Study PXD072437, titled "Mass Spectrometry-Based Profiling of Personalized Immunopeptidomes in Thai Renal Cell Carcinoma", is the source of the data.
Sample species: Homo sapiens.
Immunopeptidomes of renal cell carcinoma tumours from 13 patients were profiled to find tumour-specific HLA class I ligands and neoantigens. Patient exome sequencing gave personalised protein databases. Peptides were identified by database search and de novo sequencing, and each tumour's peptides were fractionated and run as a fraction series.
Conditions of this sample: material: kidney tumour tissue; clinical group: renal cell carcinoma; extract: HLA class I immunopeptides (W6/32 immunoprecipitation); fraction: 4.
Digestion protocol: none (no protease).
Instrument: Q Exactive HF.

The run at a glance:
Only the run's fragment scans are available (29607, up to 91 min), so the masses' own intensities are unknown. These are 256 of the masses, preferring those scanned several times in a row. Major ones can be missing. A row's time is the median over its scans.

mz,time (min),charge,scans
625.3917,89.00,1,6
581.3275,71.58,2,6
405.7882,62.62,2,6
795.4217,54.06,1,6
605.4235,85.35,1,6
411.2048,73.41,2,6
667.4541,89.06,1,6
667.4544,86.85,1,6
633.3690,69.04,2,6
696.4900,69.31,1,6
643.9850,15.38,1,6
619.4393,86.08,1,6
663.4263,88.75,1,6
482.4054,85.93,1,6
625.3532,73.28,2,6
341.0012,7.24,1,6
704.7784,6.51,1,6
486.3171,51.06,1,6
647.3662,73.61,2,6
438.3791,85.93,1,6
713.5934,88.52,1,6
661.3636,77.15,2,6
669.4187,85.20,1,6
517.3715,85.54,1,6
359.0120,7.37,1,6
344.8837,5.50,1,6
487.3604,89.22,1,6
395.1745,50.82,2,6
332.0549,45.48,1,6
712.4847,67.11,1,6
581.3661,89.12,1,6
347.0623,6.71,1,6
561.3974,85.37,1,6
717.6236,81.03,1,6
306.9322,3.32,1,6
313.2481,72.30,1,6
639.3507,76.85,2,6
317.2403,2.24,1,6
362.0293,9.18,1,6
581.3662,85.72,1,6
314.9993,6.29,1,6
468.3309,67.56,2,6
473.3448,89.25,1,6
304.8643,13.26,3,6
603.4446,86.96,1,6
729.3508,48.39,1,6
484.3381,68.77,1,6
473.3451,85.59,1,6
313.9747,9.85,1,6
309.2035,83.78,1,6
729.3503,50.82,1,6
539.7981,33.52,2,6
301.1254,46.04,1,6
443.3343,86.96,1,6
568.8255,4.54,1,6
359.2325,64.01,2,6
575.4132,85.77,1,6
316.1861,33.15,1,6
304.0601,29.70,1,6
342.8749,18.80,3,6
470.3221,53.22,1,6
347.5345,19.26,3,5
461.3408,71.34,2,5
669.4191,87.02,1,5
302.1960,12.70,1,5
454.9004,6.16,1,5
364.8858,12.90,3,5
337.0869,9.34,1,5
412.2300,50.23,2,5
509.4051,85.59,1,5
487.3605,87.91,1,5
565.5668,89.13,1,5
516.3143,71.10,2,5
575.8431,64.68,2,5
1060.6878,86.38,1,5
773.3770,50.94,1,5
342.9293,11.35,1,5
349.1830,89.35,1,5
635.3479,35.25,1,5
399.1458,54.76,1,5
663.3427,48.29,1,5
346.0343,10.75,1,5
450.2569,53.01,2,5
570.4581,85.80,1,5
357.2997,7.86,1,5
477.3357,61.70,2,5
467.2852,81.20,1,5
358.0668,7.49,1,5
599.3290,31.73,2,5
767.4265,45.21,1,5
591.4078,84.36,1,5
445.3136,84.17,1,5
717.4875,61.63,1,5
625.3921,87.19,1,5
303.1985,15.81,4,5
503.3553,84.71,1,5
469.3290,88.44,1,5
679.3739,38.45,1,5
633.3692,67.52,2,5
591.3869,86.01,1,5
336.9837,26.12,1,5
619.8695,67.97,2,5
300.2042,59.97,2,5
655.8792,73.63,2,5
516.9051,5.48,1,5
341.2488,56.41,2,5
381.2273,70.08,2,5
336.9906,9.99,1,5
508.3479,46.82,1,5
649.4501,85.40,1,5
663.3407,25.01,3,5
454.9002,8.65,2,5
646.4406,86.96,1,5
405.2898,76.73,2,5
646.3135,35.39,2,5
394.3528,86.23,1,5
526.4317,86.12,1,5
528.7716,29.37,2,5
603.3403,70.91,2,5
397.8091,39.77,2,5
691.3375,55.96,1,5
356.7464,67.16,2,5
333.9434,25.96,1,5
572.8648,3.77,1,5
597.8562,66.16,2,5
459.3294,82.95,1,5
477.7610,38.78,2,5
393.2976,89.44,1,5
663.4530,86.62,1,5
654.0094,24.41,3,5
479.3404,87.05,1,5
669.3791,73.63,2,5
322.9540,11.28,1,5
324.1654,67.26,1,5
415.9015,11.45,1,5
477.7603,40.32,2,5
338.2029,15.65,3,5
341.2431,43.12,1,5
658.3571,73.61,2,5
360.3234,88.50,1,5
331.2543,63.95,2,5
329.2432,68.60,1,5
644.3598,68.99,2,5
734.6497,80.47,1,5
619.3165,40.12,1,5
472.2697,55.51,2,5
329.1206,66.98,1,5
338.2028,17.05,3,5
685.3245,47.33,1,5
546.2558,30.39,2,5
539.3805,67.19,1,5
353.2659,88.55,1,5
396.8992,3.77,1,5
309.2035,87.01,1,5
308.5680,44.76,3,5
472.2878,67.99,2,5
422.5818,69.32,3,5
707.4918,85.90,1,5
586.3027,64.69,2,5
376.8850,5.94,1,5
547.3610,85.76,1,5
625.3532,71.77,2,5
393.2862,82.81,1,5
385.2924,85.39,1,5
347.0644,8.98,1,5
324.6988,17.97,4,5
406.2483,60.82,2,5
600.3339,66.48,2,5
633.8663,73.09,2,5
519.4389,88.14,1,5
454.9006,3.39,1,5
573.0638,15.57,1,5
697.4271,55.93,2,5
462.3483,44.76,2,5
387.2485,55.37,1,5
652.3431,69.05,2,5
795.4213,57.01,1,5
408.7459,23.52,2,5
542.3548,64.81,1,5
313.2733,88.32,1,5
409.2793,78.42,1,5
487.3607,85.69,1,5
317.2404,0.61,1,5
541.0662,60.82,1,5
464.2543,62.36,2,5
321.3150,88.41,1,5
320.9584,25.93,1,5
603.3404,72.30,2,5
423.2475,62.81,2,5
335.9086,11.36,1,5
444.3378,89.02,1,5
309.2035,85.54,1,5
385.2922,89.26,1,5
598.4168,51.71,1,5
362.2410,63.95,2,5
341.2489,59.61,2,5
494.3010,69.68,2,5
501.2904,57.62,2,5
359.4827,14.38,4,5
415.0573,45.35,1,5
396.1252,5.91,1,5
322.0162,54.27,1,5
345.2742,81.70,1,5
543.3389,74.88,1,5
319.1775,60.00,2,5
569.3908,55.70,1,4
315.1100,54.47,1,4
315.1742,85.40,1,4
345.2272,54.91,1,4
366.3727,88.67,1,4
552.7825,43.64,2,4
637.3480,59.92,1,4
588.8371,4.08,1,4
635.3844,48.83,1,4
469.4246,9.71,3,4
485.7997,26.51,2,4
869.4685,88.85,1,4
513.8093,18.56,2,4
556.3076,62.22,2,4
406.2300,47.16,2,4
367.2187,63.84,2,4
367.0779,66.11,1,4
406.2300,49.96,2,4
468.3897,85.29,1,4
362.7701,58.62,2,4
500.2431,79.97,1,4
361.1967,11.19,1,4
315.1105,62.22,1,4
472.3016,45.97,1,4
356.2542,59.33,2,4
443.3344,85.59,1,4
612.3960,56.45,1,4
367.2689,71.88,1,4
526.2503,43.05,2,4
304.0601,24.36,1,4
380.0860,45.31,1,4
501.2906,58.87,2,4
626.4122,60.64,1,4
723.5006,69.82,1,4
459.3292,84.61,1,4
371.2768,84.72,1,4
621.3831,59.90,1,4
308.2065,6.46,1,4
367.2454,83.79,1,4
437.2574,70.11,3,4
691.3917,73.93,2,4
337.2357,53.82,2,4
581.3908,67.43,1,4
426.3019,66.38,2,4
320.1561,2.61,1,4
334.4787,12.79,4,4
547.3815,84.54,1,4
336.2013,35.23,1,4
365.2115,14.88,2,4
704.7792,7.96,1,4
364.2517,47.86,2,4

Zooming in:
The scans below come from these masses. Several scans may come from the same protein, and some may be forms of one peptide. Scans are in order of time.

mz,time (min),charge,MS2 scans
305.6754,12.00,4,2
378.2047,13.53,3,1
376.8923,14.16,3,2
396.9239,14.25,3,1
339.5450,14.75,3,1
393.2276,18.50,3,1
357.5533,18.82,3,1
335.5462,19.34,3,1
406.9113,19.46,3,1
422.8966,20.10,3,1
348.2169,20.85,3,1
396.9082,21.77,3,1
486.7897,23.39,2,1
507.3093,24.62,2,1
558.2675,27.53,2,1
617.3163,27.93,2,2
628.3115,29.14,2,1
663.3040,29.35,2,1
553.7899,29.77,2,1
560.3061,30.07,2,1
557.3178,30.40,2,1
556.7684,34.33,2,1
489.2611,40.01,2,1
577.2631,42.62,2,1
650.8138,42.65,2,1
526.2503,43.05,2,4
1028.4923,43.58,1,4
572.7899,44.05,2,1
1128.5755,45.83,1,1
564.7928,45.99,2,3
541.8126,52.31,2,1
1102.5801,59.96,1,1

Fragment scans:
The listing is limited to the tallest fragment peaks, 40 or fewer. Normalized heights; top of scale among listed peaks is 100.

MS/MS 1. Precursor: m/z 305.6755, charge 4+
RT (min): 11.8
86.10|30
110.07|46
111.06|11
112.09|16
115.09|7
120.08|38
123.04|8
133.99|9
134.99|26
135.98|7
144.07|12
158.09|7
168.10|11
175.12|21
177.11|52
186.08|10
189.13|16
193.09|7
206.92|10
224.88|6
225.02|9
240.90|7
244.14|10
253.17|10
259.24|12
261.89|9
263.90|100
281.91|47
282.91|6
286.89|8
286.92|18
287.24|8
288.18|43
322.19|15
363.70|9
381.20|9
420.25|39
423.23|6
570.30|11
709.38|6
Best match: RSHLRFTFR, 99%
Fragment ions: 86.10 is imm L/I; 110.07 is imm H; 112.09 is imm R-NH3; 120.08 is imm F; 158.09 is y1-NH3; 175.12 is y1; 244.14 is b2; 322.19 is y2; 363.70 is y5²⁺; 381.20 is b3; 420.25 is y6²⁺; 423.23 is y3; 570.30 is y4; 709.38 is y5-NH3

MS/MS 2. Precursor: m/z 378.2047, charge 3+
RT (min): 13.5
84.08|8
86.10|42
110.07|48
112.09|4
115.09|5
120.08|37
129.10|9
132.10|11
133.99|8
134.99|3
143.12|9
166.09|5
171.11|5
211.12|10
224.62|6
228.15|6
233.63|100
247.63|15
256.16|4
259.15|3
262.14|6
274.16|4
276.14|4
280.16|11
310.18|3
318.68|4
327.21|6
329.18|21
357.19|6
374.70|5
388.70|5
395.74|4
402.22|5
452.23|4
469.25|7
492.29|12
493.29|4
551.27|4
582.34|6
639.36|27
Best match: AREHGIRFF, 99%
Fragment ions: 86.10 is imm L/I; 110.07 is imm H; 112.09 is imm R-NH3; 120.08 is imm F; 143.12 is internal GI-CO; 166.09 is y1; 171.11 is internal GI; 211.12 is b2-NH3; 228.15 is b2; 247.63 is b4²⁺; 276.14 is b5²⁺; 327.21 is internal GIR; 357.19 is b3; 402.22 is b7-NH3²⁺; 452.23 is y3-NH3; 469.25 is y3; 551.27 is b5; 582.34 is y4; 639.36 is y5

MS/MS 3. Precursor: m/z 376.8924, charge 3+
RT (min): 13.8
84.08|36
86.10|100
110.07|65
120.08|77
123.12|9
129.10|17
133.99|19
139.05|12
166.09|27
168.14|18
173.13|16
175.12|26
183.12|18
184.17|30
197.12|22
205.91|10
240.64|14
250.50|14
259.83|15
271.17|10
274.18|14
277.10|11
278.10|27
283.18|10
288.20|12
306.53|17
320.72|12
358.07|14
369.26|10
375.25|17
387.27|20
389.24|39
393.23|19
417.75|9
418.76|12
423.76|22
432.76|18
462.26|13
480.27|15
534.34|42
Best match: RRLTLHSVF, 98%
Fragment ions: 86.10 is imm L/I; 110.07 is imm H; 120.08 is imm F; 166.09 is y1; 320.72 is b5²⁺; 389.24 is b6²⁺; 423.76 is b7-H2O²⁺; 432.76 is b7²⁺

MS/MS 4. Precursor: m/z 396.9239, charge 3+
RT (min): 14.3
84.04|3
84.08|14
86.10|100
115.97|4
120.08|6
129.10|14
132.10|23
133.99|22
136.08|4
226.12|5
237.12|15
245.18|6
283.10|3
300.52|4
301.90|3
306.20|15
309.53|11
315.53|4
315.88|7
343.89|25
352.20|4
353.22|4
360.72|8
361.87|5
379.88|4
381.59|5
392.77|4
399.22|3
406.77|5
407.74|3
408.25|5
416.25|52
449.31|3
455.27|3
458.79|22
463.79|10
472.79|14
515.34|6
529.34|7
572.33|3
Best match: RRYLNKILI, 95%
Fragment ions: 84.08 is imm K-NH3; 86.10 is imm L/I; 132.10 is y1; 136.08 is imm Y; 245.18 is y2; 352.20 is b5²⁺; 407.74 is b6-NH3²⁺; 416.25 is b6²⁺; 463.79 is b7-H2O²⁺; 472.79 is b7²⁺; 529.34 is b8²⁺; 572.33 is b4-NH3

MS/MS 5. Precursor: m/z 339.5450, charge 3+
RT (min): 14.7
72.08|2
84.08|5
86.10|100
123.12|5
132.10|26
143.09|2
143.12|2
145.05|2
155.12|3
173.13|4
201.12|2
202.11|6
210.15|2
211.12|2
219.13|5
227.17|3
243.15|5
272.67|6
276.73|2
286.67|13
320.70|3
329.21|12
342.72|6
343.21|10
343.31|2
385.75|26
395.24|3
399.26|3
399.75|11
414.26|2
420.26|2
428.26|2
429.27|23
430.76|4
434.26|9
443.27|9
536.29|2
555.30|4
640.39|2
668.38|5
Best match: ARTRSILSL, 99%
Fragment ions: 86.10 is imm L/I; 132.10 is y1; 201.12 is y2-H2O; 211.12 is b2-NH3; 219.13 is y2; 227.17 is internal IL; 243.15 is b4²⁺; 286.67 is b5²⁺; 343.21 is b6²⁺; 399.75 is b7²⁺; 434.26 is b8-H2O²⁺; 443.27 is b8²⁺; 555.30 is b5-NH3; 668.38 is b6-NH3

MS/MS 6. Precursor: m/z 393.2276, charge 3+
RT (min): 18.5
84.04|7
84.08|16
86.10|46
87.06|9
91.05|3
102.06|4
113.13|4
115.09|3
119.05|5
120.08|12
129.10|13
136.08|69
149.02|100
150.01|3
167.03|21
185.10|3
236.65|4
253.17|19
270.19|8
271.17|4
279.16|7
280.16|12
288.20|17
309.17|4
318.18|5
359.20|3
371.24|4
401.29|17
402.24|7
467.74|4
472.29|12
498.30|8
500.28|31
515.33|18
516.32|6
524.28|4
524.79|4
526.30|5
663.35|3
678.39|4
Best match: IRTEYNLRL, 99%
Fragment ions: 84.04 is imm E-H2O; 86.10 is imm L/I; 87.06 is imm N; 102.06 is imm E; 136.08 is imm Y; 253.17 is b2-NH3; 270.19 is b2; 271.17 is y2-NH3; 288.20 is y2; 371.24 is b3; 401.29 is y3; 472.29 is a4; 498.30 is y4-NH3; 500.28 is b4; 515.33 is y4; 524.28 is y8-NH3²⁺; 663.35 is b5; 678.39 is y5

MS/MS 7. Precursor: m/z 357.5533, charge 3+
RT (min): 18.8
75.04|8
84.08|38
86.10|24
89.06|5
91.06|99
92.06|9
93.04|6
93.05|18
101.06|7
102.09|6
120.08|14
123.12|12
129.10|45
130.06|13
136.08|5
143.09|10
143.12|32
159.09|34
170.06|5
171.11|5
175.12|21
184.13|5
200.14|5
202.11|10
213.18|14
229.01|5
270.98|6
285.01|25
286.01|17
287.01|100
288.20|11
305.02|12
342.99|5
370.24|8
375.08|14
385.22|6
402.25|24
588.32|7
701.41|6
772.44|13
Best match: AVKALWNLR, 99%
Fragment ions: 84.08 is imm K-NH3; 86.10 is imm L/I; 143.12 is a2; 159.09 is imm W; 171.11 is b2; 175.12 is y1; 288.20 is y2; 370.24 is b4; 385.22 is y3-NH3; 402.25 is y3; 588.32 is y4; 701.41 is y5; 772.44 is y6

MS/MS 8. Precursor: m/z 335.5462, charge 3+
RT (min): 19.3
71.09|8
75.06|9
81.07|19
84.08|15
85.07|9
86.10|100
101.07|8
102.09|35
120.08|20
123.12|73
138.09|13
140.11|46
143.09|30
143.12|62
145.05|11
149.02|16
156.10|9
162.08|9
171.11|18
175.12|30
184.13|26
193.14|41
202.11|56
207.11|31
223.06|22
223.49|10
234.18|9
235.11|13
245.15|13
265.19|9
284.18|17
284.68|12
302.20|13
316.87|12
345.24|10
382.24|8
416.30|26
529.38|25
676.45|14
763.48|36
Best match: AGISFIIKR, 99%
Fragment ions: 84.08 is imm K-NH3; 86.10 is imm L/I; 101.07 is a2; 120.08 is imm F; 175.12 is y1; 265.19 is y4²⁺; 382.24 is y6²⁺; 416.30 is y3; 529.38 is y4; 676.45 is y5; 763.48 is y6

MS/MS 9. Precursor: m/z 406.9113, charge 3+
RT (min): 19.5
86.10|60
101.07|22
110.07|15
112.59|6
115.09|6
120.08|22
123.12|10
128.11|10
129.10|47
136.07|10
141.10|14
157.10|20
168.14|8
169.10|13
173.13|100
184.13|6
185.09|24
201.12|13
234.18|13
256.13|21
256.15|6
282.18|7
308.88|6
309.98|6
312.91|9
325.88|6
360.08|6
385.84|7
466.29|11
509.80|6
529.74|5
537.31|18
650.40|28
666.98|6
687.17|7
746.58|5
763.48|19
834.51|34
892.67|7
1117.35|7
Best match: TVSPALISRFK, 99%
Fragment ions: 86.10 is imm L/I; 120.08 is imm F; 129.10 is y1-H2O; 141.10 is internal PA-CO; 157.10 is internal SP-CO; 169.10 is internal PA; 173.13 is a2; 185.09 is internal SP; 201.12 is b2; 256.13 is internal SPA; 282.18 is internal PAL; 466.29 is y8²⁺; 509.80 is y9²⁺; 537.31 is y4; 650.40 is y5; 763.48 is y6; 834.51 is y7

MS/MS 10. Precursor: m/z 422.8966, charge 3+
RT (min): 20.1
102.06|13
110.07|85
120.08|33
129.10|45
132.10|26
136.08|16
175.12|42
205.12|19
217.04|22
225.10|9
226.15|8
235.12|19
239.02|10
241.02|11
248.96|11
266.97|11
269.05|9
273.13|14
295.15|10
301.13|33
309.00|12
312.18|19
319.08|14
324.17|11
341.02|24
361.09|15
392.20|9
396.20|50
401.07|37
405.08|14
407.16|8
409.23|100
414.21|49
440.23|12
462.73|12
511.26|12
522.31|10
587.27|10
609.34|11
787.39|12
Best match: HYLPFSLPHR, 99%
Fragment ions: 110.07 is imm H; 120.08 is imm F; 136.08 is imm Y; 175.12 is y1; 205.12 is y3²⁺; 235.12 is internal PH; 273.13 is a2; 295.15 is y2-NH3; 301.13 is b2; 312.18 is y2; 392.20 is y3-NH3; 396.20 is b3-H2O; 409.23 is y3; 414.21 is b3; 511.26 is b4; 522.31 is y4; 609.34 is y5

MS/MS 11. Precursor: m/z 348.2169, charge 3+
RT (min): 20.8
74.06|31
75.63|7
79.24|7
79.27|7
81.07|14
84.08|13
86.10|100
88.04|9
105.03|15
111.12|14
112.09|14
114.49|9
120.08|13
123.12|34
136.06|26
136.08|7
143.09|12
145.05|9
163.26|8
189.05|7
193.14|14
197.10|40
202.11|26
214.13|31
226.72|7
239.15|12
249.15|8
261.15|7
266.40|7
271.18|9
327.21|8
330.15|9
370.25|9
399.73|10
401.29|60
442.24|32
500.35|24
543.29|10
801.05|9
Best match: GRLDTVRLL, 99%
Fragment ions: 74.06 is imm T; 86.10 is imm L/I; 88.04 is imm D; 112.09 is imm R-NH3; 197.10 is b2-NH3; 214.13 is b2; 327.21 is b3; 399.73 is b7²⁺; 401.29 is y3; 442.24 is b4; 500.35 is y4; 543.29 is b5

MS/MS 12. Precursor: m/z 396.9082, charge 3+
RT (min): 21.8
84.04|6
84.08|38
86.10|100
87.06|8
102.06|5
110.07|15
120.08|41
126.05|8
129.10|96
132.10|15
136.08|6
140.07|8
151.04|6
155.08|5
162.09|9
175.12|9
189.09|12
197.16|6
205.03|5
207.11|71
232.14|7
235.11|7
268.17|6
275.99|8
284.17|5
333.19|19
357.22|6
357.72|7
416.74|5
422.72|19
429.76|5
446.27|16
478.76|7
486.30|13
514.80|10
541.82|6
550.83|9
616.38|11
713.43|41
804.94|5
Best match: SFLKPGILTGR, 99%
Fragment ions: 84.08 is imm K-NH3; 86.10 is imm L/I; 120.08 is imm F; 155.08 is internal PG; 175.12 is y1; 207.11 is a2; 232.14 is y2; 235.11 is b2; 268.17 is internal PGI; 333.19 is y3; 357.22 is y7²⁺; 446.27 is y4; 616.38 is y6; 713.43 is y7

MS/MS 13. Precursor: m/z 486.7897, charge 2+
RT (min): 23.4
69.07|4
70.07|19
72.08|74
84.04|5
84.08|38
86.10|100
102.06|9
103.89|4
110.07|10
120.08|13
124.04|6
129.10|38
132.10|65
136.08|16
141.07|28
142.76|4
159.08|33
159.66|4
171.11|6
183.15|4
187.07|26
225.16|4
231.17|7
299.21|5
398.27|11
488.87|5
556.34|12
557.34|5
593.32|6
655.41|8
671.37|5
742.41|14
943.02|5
Best match: KIEDGKAVI, 45% / KEAVKDAVL, 25% / KLDGEKAVL, 5%
Fragment ions for the leading candidate: 72.08 is imm V; 84.04 is imm E-H2O; 84.08 is imm K-NH3; 86.10 is imm L/I; 102.06 is imm E; 132.10 is y1; 171.11 is internal AV; 225.16 is b2-NH3; 231.17 is y2; 299.21 is internal KAV; 671.37 is b6; 742.41 is b7

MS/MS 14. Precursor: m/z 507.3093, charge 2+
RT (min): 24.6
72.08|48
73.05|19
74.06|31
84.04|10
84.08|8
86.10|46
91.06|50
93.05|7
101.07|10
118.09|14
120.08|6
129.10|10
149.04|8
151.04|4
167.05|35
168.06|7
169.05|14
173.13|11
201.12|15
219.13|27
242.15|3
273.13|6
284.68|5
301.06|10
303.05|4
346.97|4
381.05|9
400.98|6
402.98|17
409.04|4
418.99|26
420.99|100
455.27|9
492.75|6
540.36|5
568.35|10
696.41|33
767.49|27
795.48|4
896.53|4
Best match: GRLQLQVTV, 90%
Fragment ions: 72.08 is imm V; 74.06 is imm T; 84.04 is imm Q-NH3; 86.10 is imm L/I; 101.07 is imm Q; 118.09 is y1; 201.12 is y2-H2O; 219.13 is y2; 284.68 is b5²⁺; 455.27 is b4; 540.36 is a5; 568.35 is b5; 696.41 is b6; 767.49 is a7; 795.48 is b7; 896.53 is b8

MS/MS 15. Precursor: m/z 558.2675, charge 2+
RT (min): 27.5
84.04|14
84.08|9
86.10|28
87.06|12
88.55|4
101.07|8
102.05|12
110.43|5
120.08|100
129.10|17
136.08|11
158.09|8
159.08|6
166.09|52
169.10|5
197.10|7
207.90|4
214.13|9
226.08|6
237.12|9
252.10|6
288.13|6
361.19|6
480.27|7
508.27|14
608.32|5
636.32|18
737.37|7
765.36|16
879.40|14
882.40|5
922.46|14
Best match: GRFFQENAF, 99%
Fragment ions: 84.04 is imm E-H2O; 87.06 is imm N; 101.07 is imm Q; 102.05 is imm E; 120.08 is imm F; 166.09 is y1; 197.10 is b2-NH3; 214.13 is b2; 237.12 is y2; 361.19 is b3; 480.27 is a4; 508.27 is b4; 636.32 is b5; 737.37 is a6; 765.36 is b6; 879.40 is b7

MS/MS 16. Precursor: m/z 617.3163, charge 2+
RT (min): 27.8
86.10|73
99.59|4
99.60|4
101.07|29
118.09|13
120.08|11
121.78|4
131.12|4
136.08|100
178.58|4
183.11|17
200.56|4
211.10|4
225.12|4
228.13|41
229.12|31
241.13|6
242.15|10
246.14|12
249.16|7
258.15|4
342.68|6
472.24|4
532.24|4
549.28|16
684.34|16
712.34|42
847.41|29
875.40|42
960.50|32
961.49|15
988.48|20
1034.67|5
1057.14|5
Best match: TRYQYYLQV, 99%
Fragment ions: 86.10 is imm L/I; 101.07 is imm Q; 118.09 is y1; 136.08 is imm Y; 228.13 is y2-H2O; 229.12 is y2-NH3; 241.13 is b2-NH3; 242.15 is internal LQ; 246.14 is y2; 258.15 is b2; 532.24 is b4-NH3; 549.28 is b4; 684.34 is a5; 712.34 is b5; 847.41 is a6; 875.40 is b6; 988.48 is b7

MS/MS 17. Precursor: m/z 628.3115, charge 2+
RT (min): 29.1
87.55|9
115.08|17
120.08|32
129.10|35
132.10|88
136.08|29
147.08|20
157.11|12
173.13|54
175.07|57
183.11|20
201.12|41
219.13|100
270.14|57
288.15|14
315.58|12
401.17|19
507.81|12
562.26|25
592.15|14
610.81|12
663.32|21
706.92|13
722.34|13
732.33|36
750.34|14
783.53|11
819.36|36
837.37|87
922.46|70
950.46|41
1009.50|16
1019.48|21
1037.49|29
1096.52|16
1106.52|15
Best match: REEFTSSLSSL, 99%
Fragment ions: 120.08 is imm F; 132.10 is y1; 147.08 is internal SS-CO; 175.07 is internal SS; 201.12 is y2-H2O; 219.13 is y2; 288.15 is y3-H2O; 562.26 is b4; 663.32 is b5; 722.34 is a6; 732.33 is b6-H2O; 750.34 is b6; 819.36 is b7-H2O; 837.37 is b7; 922.46 is a8; 950.46 is b8; 1009.50 is a9; 1019.48 is b9-H2O; 1037.49 is b9; 1106.52 is b10-H2O

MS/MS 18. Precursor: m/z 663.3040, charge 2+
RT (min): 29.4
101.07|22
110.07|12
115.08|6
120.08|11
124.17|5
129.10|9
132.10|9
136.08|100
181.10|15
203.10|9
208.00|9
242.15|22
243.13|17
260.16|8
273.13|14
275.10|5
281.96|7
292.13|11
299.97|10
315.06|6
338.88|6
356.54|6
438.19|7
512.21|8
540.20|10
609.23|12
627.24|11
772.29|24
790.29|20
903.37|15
Best match: TEDGHSYIYQL, 99%
Fragment ions: 101.07 is imm Q; 110.07 is imm H; 132.10 is y1; 136.08 is imm Y; 203.10 is a2; 242.15 is y2-H2O; 243.13 is y2-NH3; 260.16 is y2; 292.13 is internal YQ; 512.21 is a5; 540.20 is b5; 609.23 is b6-H2O; 627.24 is b6; 772.29 is b7-H2O; 790.29 is b7; 903.37 is b8

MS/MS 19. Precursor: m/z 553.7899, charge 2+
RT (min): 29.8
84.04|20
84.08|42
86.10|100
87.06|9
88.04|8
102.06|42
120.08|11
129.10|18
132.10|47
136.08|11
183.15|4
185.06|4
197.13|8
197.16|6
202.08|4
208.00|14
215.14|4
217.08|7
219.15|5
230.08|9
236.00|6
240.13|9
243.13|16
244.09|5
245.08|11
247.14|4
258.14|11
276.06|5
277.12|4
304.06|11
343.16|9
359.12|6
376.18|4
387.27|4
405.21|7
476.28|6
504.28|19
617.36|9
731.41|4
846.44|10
Best match: KEFVLNDEL, 99%
Fragment ions: 84.04 is imm E-H2O; 84.08 is imm K-NH3; 86.10 is imm L/I; 87.06 is imm N; 88.04 is imm D; 102.06 is imm E; 120.08 is imm F; 132.10 is y1; 202.08 is internal ND-CO; 217.08 is internal DE-CO; 219.15 is internal FV-CO; 230.08 is internal ND; 240.13 is b2-H2O; 243.13 is y2-H2O; 245.08 is internal DE; 247.14 is internal FV; 258.14 is b2; 277.12 is internal EF; 343.16 is internal LND; 359.12 is internal NDE; 376.18 is internal EFV; 405.21 is b3; 476.28 is a4; 504.28 is b4; 617.36 is b5; 731.41 is b6; 846.44 is b7

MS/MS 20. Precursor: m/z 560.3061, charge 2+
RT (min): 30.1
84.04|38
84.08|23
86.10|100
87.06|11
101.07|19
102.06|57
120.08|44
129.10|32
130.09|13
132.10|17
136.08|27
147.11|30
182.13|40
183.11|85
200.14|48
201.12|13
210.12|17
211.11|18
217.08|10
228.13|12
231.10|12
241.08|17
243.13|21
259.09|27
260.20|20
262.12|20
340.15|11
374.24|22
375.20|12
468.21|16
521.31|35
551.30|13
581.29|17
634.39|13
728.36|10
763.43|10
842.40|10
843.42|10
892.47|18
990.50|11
Best match: QVEEIFNLK, 99%
Fragment ions: 84.04 is imm E-H2O; 84.08 is imm K-NH3; 86.10 is imm L/I; 87.06 is imm N; 101.07 is a1; 102.06 is imm E; 120.08 is imm F; 129.10 is y1-H2O; 130.09 is y1-NH3; 147.11 is y1; 200.14 is a2; 210.12 is b2-H2O; 211.11 is b2-NH3; 228.13 is b2; 231.10 is internal EE-CO; 241.08 is internal EE-H2O; 243.13 is internal EI; 259.09 is internal EE; 260.20 is y2; 262.12 is internal FN; 340.15 is b3-NH3; 374.24 is y3; 375.20 is internal IFN; 468.21 is b4-H2O; 521.31 is y4; 551.30 is precursor-H2O²⁺; 581.29 is b5-H2O; 634.39 is y5; 728.36 is b6-H2O; 763.43 is y6; 842.40 is b7-H2O; 892.47 is y7

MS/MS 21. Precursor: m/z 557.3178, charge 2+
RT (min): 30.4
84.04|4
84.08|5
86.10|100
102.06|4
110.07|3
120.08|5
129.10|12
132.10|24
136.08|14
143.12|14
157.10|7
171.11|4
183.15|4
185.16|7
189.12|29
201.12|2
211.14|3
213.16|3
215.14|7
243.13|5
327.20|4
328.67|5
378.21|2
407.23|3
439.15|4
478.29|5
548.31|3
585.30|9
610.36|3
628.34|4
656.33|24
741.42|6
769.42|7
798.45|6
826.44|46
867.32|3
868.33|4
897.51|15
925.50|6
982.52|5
Best match: REEAVALGVGL, 99%
Fragment ions: 84.04 is imm E-H2O; 86.10 is imm L/I; 102.06 is imm E; 129.10 is internal GV-CO; 132.10 is y1; 157.10 is internal GV; 171.11 is y2-H2O; 189.12 is y2; 327.20 is y4-H2O; 328.67 is b6²⁺; 548.31 is precursor-H2O²⁺; 585.30 is b5; 628.34 is a6; 656.33 is b6; 741.42 is a7; 769.42 is b7; 798.45 is a8; 826.44 is b8; 897.51 is a9; 925.50 is b9; 982.52 is b10

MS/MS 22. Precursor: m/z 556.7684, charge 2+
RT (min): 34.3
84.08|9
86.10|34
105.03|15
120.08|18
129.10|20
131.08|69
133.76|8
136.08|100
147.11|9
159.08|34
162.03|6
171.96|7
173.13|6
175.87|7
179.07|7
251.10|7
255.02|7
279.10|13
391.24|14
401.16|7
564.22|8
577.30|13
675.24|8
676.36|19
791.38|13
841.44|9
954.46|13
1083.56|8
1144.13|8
Best match: SAYDVADMLK, 99%
Fragment ions: 84.08 is imm K-NH3; 86.10 is imm L/I; 129.10 is y1-H2O; 131.08 is a2; 136.08 is imm Y; 147.11 is y1; 159.08 is b2; 251.10 is internal YD-CO; 279.10 is internal YD; 391.24 is y3; 401.16 is internal DVAD; 577.30 is y5; 676.36 is y6; 954.46 is y8

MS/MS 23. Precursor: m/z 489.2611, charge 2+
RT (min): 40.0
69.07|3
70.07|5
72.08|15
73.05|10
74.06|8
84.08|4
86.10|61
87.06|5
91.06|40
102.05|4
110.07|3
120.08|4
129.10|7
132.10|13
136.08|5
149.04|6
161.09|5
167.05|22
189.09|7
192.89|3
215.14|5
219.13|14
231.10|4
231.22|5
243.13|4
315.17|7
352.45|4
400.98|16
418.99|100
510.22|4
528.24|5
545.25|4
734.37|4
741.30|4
Best match: TESNLITSL, 75% / TINVTETSL, 20%
Fragment ions for the leading candidate: 74.06 is a1; 86.10 is imm L/I; 87.06 is imm N; 102.05 is imm E; 132.10 is y1; 219.13 is y2; 231.10 is b2; 315.17 is internal SNL; 528.24 is b5-NH3; 545.25 is b5

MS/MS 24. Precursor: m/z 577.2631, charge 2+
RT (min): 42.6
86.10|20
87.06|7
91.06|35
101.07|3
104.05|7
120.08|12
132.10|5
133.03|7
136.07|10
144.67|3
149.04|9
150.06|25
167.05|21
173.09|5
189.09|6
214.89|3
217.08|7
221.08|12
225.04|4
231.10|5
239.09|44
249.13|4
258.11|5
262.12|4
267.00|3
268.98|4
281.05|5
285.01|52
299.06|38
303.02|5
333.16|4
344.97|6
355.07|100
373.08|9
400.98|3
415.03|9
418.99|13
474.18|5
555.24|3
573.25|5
Best match: SEEQVFNAVM, 90%
Fragment ions: 87.06 is imm N; 101.07 is imm Q; 104.05 is imm M; 120.08 is imm F; 150.06 is y1; 189.09 is a2; 217.08 is b2; 249.13 is y2; 474.18 is b4; 555.24 is b5-H2O; 573.25 is b5

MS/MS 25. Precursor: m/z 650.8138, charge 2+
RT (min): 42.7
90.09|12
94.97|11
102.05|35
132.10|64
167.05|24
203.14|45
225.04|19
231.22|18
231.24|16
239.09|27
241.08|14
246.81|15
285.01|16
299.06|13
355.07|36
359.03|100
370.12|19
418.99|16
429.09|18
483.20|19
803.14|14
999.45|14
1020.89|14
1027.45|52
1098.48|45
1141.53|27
Best match: [Gln->pyro-Glu]-QEELMRQEAAL, 99%
Fragment ions: 102.05 is imm E; 132.10 is y1; 203.14 is y2; 241.08 is b2; 370.12 is b3; 483.20 is b4; 999.45 is a8; 1027.45 is b8; 1098.48 is b9

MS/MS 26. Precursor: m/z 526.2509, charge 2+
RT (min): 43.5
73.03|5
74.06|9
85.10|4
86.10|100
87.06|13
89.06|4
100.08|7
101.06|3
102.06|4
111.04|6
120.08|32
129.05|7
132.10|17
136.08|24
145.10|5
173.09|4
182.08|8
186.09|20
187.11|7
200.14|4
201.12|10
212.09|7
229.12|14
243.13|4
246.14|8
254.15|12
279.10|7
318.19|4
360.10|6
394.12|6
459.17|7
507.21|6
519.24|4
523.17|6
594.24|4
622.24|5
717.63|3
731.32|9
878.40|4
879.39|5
Best match: VEDDYIANL, 99%
Fragment ions: 86.10 is imm L/I; 87.06 is imm N; 102.06 is imm E; 132.10 is y1; 136.08 is imm Y; 201.12 is a2; 229.12 is b2; 246.14 is y2; 279.10 is internal DY; 360.10 is internal EDD; 394.12 is internal DDY; 459.17 is b4; 507.21 is internal DDYI; 523.17 is internal EDDY; 594.24 is a5; 622.24 is b5

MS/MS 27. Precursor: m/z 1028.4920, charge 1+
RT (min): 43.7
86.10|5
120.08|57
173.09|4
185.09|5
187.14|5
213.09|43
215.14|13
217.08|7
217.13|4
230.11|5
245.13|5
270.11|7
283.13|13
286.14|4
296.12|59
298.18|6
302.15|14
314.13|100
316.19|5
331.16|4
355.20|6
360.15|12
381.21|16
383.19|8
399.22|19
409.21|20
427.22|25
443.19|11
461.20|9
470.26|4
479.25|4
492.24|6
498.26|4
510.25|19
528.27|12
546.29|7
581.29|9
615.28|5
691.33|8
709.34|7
Best match: ATFPDTLTY, 90%
Fragment ions: 86.10 is imm L/I; 120.08 is imm F; 173.09 is b2; 283.13 is y2; 479.25 is y4-H2O; 615.28 is b6-H2O; 691.33 is y6-H2O; 709.34 is y6

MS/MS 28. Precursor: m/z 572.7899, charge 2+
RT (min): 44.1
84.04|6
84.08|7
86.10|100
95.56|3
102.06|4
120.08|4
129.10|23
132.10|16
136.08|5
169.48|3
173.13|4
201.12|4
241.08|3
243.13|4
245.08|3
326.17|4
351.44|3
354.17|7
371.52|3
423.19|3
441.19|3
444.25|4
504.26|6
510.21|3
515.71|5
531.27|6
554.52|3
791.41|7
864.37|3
Best match: [Gln->pyro-Glu]-QEISSLKDEL, 99%
Fragment ions: 84.04 is a1; 84.08 is imm K-NH3; 86.10 is imm L/I; 102.06 is imm E; 132.10 is y1; 173.13 is internal IS-CO; 201.12 is internal IS; 241.08 is b2; 243.13 is y2-H2O; 245.08 is internal DE; 326.17 is a3; 354.17 is b3; 423.19 is b4-H2O; 441.19 is b4; 444.25 is internal SLKD; 504.26 is y4; 510.21 is b5-H2O; 791.41 is y7

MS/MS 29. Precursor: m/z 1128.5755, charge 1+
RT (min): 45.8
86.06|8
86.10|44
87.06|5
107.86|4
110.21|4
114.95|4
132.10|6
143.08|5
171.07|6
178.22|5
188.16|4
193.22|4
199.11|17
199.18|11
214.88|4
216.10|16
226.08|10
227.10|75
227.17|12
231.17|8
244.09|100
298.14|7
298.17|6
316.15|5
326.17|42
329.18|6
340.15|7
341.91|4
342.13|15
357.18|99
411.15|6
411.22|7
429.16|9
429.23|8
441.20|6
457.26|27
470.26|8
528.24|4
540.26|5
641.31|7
Best match: NEILSDPEVL, 99%
Fragment ions: 86.10 is imm L/I; 87.06 is a1; 132.10 is y1; 199.11 is internal PE-CO; 199.18 is internal IL-CO; 216.10 is a2; 227.10 is internal PE; 227.17 is internal IL; 231.17 is y2; 244.09 is b2; 298.14 is internal LSD-H2O; 316.15 is internal LSD; 326.17 is internal PEV; 329.18 is a3; 342.13 is internal DPE; 357.18 is b3; 429.16 is internal SDPE; 441.20 is internal DPEV; 457.26 is y4; 470.26 is b4; 540.26 is b5-NH3; 641.31 is y6-H2O

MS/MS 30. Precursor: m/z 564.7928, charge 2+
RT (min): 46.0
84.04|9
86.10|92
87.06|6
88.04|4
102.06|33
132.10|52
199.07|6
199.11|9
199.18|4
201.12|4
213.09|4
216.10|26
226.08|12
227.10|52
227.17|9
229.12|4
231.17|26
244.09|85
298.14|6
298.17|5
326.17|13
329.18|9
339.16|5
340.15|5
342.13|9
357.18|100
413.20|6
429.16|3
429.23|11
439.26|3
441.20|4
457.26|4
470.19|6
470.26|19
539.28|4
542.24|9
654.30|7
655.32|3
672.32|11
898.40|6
Same neutral mass as scan 29, in a different charge state and at about the same time. Shared peaks include scan 29's b2, b3, b4, y1, y2 and y4.
Best match: NEILSDPEVL, 99%
Fragment ions: 84.04 is imm E-H2O; 86.10 is imm L/I; 87.06 is a1; 88.04 is imm D; 102.06 is imm E; 132.10 is y1; 199.11 is internal PE-CO; 199.18 is internal IL-CO; 201.12 is internal LS; 213.09 is internal DP; 216.10 is a2; 226.08 is b2-H2O; 227.10 is internal PE; 227.17 is internal IL; 229.12 is internal EV; 231.17 is y2; 244.09 is b2; 326.17 is internal PEV; 329.18 is a3; 339.16 is b3-H2O; 340.15 is b3-NH3; 342.13 is internal DPE; 357.18 is b3; 413.20 is internal LSDP; 429.16 is internal SDPE; 429.23 is internal ILSD; 439.26 is y4-H2O; 441.20 is internal DPEV; 457.26 is y4; 470.26 is b4; 539.28 is b5-H2O; 654.30 is b6-H2O; 672.32 is b6; 898.40 is b8

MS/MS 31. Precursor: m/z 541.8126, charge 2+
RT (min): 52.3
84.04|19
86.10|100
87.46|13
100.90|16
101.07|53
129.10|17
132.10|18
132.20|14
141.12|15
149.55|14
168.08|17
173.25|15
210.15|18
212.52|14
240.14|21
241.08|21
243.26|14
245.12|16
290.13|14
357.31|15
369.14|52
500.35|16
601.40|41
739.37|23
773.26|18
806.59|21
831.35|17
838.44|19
Best match: [Gln->pyro-Glu]-QEQITRVLL, 99%
Fragment ions: 84.04 is a1; 86.10 is imm L/I; 101.07 is imm Q; 132.10 is y1; 241.08 is b2; 369.14 is b3; 500.35 is y4; 601.40 is y5; 739.37 is b6; 838.44 is b7

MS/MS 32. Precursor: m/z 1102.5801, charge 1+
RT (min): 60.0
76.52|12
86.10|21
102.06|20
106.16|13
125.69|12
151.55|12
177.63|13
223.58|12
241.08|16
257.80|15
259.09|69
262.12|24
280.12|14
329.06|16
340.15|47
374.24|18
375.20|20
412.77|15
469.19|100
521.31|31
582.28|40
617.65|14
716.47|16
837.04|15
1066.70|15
Best match: [Gln->pyro-Glu]-QVEEIFNLK, 95%
Fragment ions: 86.10 is imm L/I; 102.06 is imm E; 241.08 is internal EE-H2O; 259.09 is internal EE; 262.12 is internal FN; 340.15 is b3; 374.24 is y3; 375.20 is internal IFN; 469.19 is b4; 521.31 is y4; 582.28 is b5

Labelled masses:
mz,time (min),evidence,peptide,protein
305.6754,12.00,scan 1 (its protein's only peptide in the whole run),RSHLRFTFR,DOCK1 (rests on one peptide)
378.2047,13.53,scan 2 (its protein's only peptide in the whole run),AREHGIRFF,RAB10 (or a close relative) (rests on one peptide)
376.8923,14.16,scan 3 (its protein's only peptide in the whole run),RRLTLHSVF,RNF19B (rests on one peptide)
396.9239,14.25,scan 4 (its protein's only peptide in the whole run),RRYLNKILI,CLCC1 (rests on one peptide)
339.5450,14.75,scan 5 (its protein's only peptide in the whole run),ARTRSILSL,TOE1 (rests on one peptide)
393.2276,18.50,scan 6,IRTEYNLRL,PLEC
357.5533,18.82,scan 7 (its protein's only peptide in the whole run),AVKALWNLR,EDEM1 (rests on one peptide)
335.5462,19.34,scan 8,AGISFIIKR,GTF2I
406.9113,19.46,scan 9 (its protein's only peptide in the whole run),TVSPALISRFK,CAND1 (rests on one peptide)
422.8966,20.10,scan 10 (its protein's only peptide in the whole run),HYLPFSLPHR,CLU (rests on one peptide)
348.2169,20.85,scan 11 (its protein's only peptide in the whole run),GRLDTVRLL,KANK3 (rests on one peptide)
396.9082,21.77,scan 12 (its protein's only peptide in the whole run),SFLKPGILTGR,RIGI (rests on one peptide)
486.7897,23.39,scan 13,KIEDGKAVI (only a guess),-
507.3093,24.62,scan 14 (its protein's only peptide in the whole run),GRLQLQVTV,WWP1 (rests on one peptide)
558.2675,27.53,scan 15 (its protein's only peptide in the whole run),GRFFQENAF,LRRC70 (rests on one peptide)
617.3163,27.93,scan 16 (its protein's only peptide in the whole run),TRYQYYLQV,PTPN14 (rests on one peptide)
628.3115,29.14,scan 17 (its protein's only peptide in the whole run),REEFTSSLSSL,SKI (rests on one peptide)
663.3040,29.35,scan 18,TEDGHSYIYQL,WDR72
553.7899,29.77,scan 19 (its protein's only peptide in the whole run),KEFVLNDEL,FMO1 (rests on one peptide)
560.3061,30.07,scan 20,QVEEIFNLK,GTF2I
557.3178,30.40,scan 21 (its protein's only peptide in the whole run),REEAVALGVGL,PREX1 (rests on one peptide)
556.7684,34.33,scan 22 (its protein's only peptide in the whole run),SAYDVADMLK,DLC1 (rests on one peptide)
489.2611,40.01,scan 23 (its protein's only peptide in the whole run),TESNLITSL (uncertain),"FHIP2B, if the peptide is right (rests on one peptide)"
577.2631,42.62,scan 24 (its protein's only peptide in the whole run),SEEQVFNAVM,KLHL20 (rests on one peptide)
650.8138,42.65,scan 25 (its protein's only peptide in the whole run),[Gln->pyro-Glu]-QEELMRQEAAL,WWTR1 (rests on one peptide)
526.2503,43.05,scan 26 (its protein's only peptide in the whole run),VEDDYIANL,DNAJB12 (rests on one peptide)
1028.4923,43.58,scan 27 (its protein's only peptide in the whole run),ATFPDTLTY,ITGA6 (rests on one peptide)
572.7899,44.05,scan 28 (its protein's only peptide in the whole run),[Gln->pyro-Glu]-QEISSLKDEL,MPRIP (rests on one peptide)
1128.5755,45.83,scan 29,NEILSDPEVL,ST13
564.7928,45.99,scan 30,NEILSDPEVL,ST13
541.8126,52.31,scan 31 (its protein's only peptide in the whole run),[Gln->pyro-Glu]-QEQITRVLL,CNOT1 (rests on one peptide)
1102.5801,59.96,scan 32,[Gln->pyro-Glu]-QVEEIFNLK,GTF2I

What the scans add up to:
- Scans 8, 20 and 32: 2 peptides of General transcription factor II-I (GTF2I, P78347). These scans cover residues 178-186 and 574-582 of its 998 residues.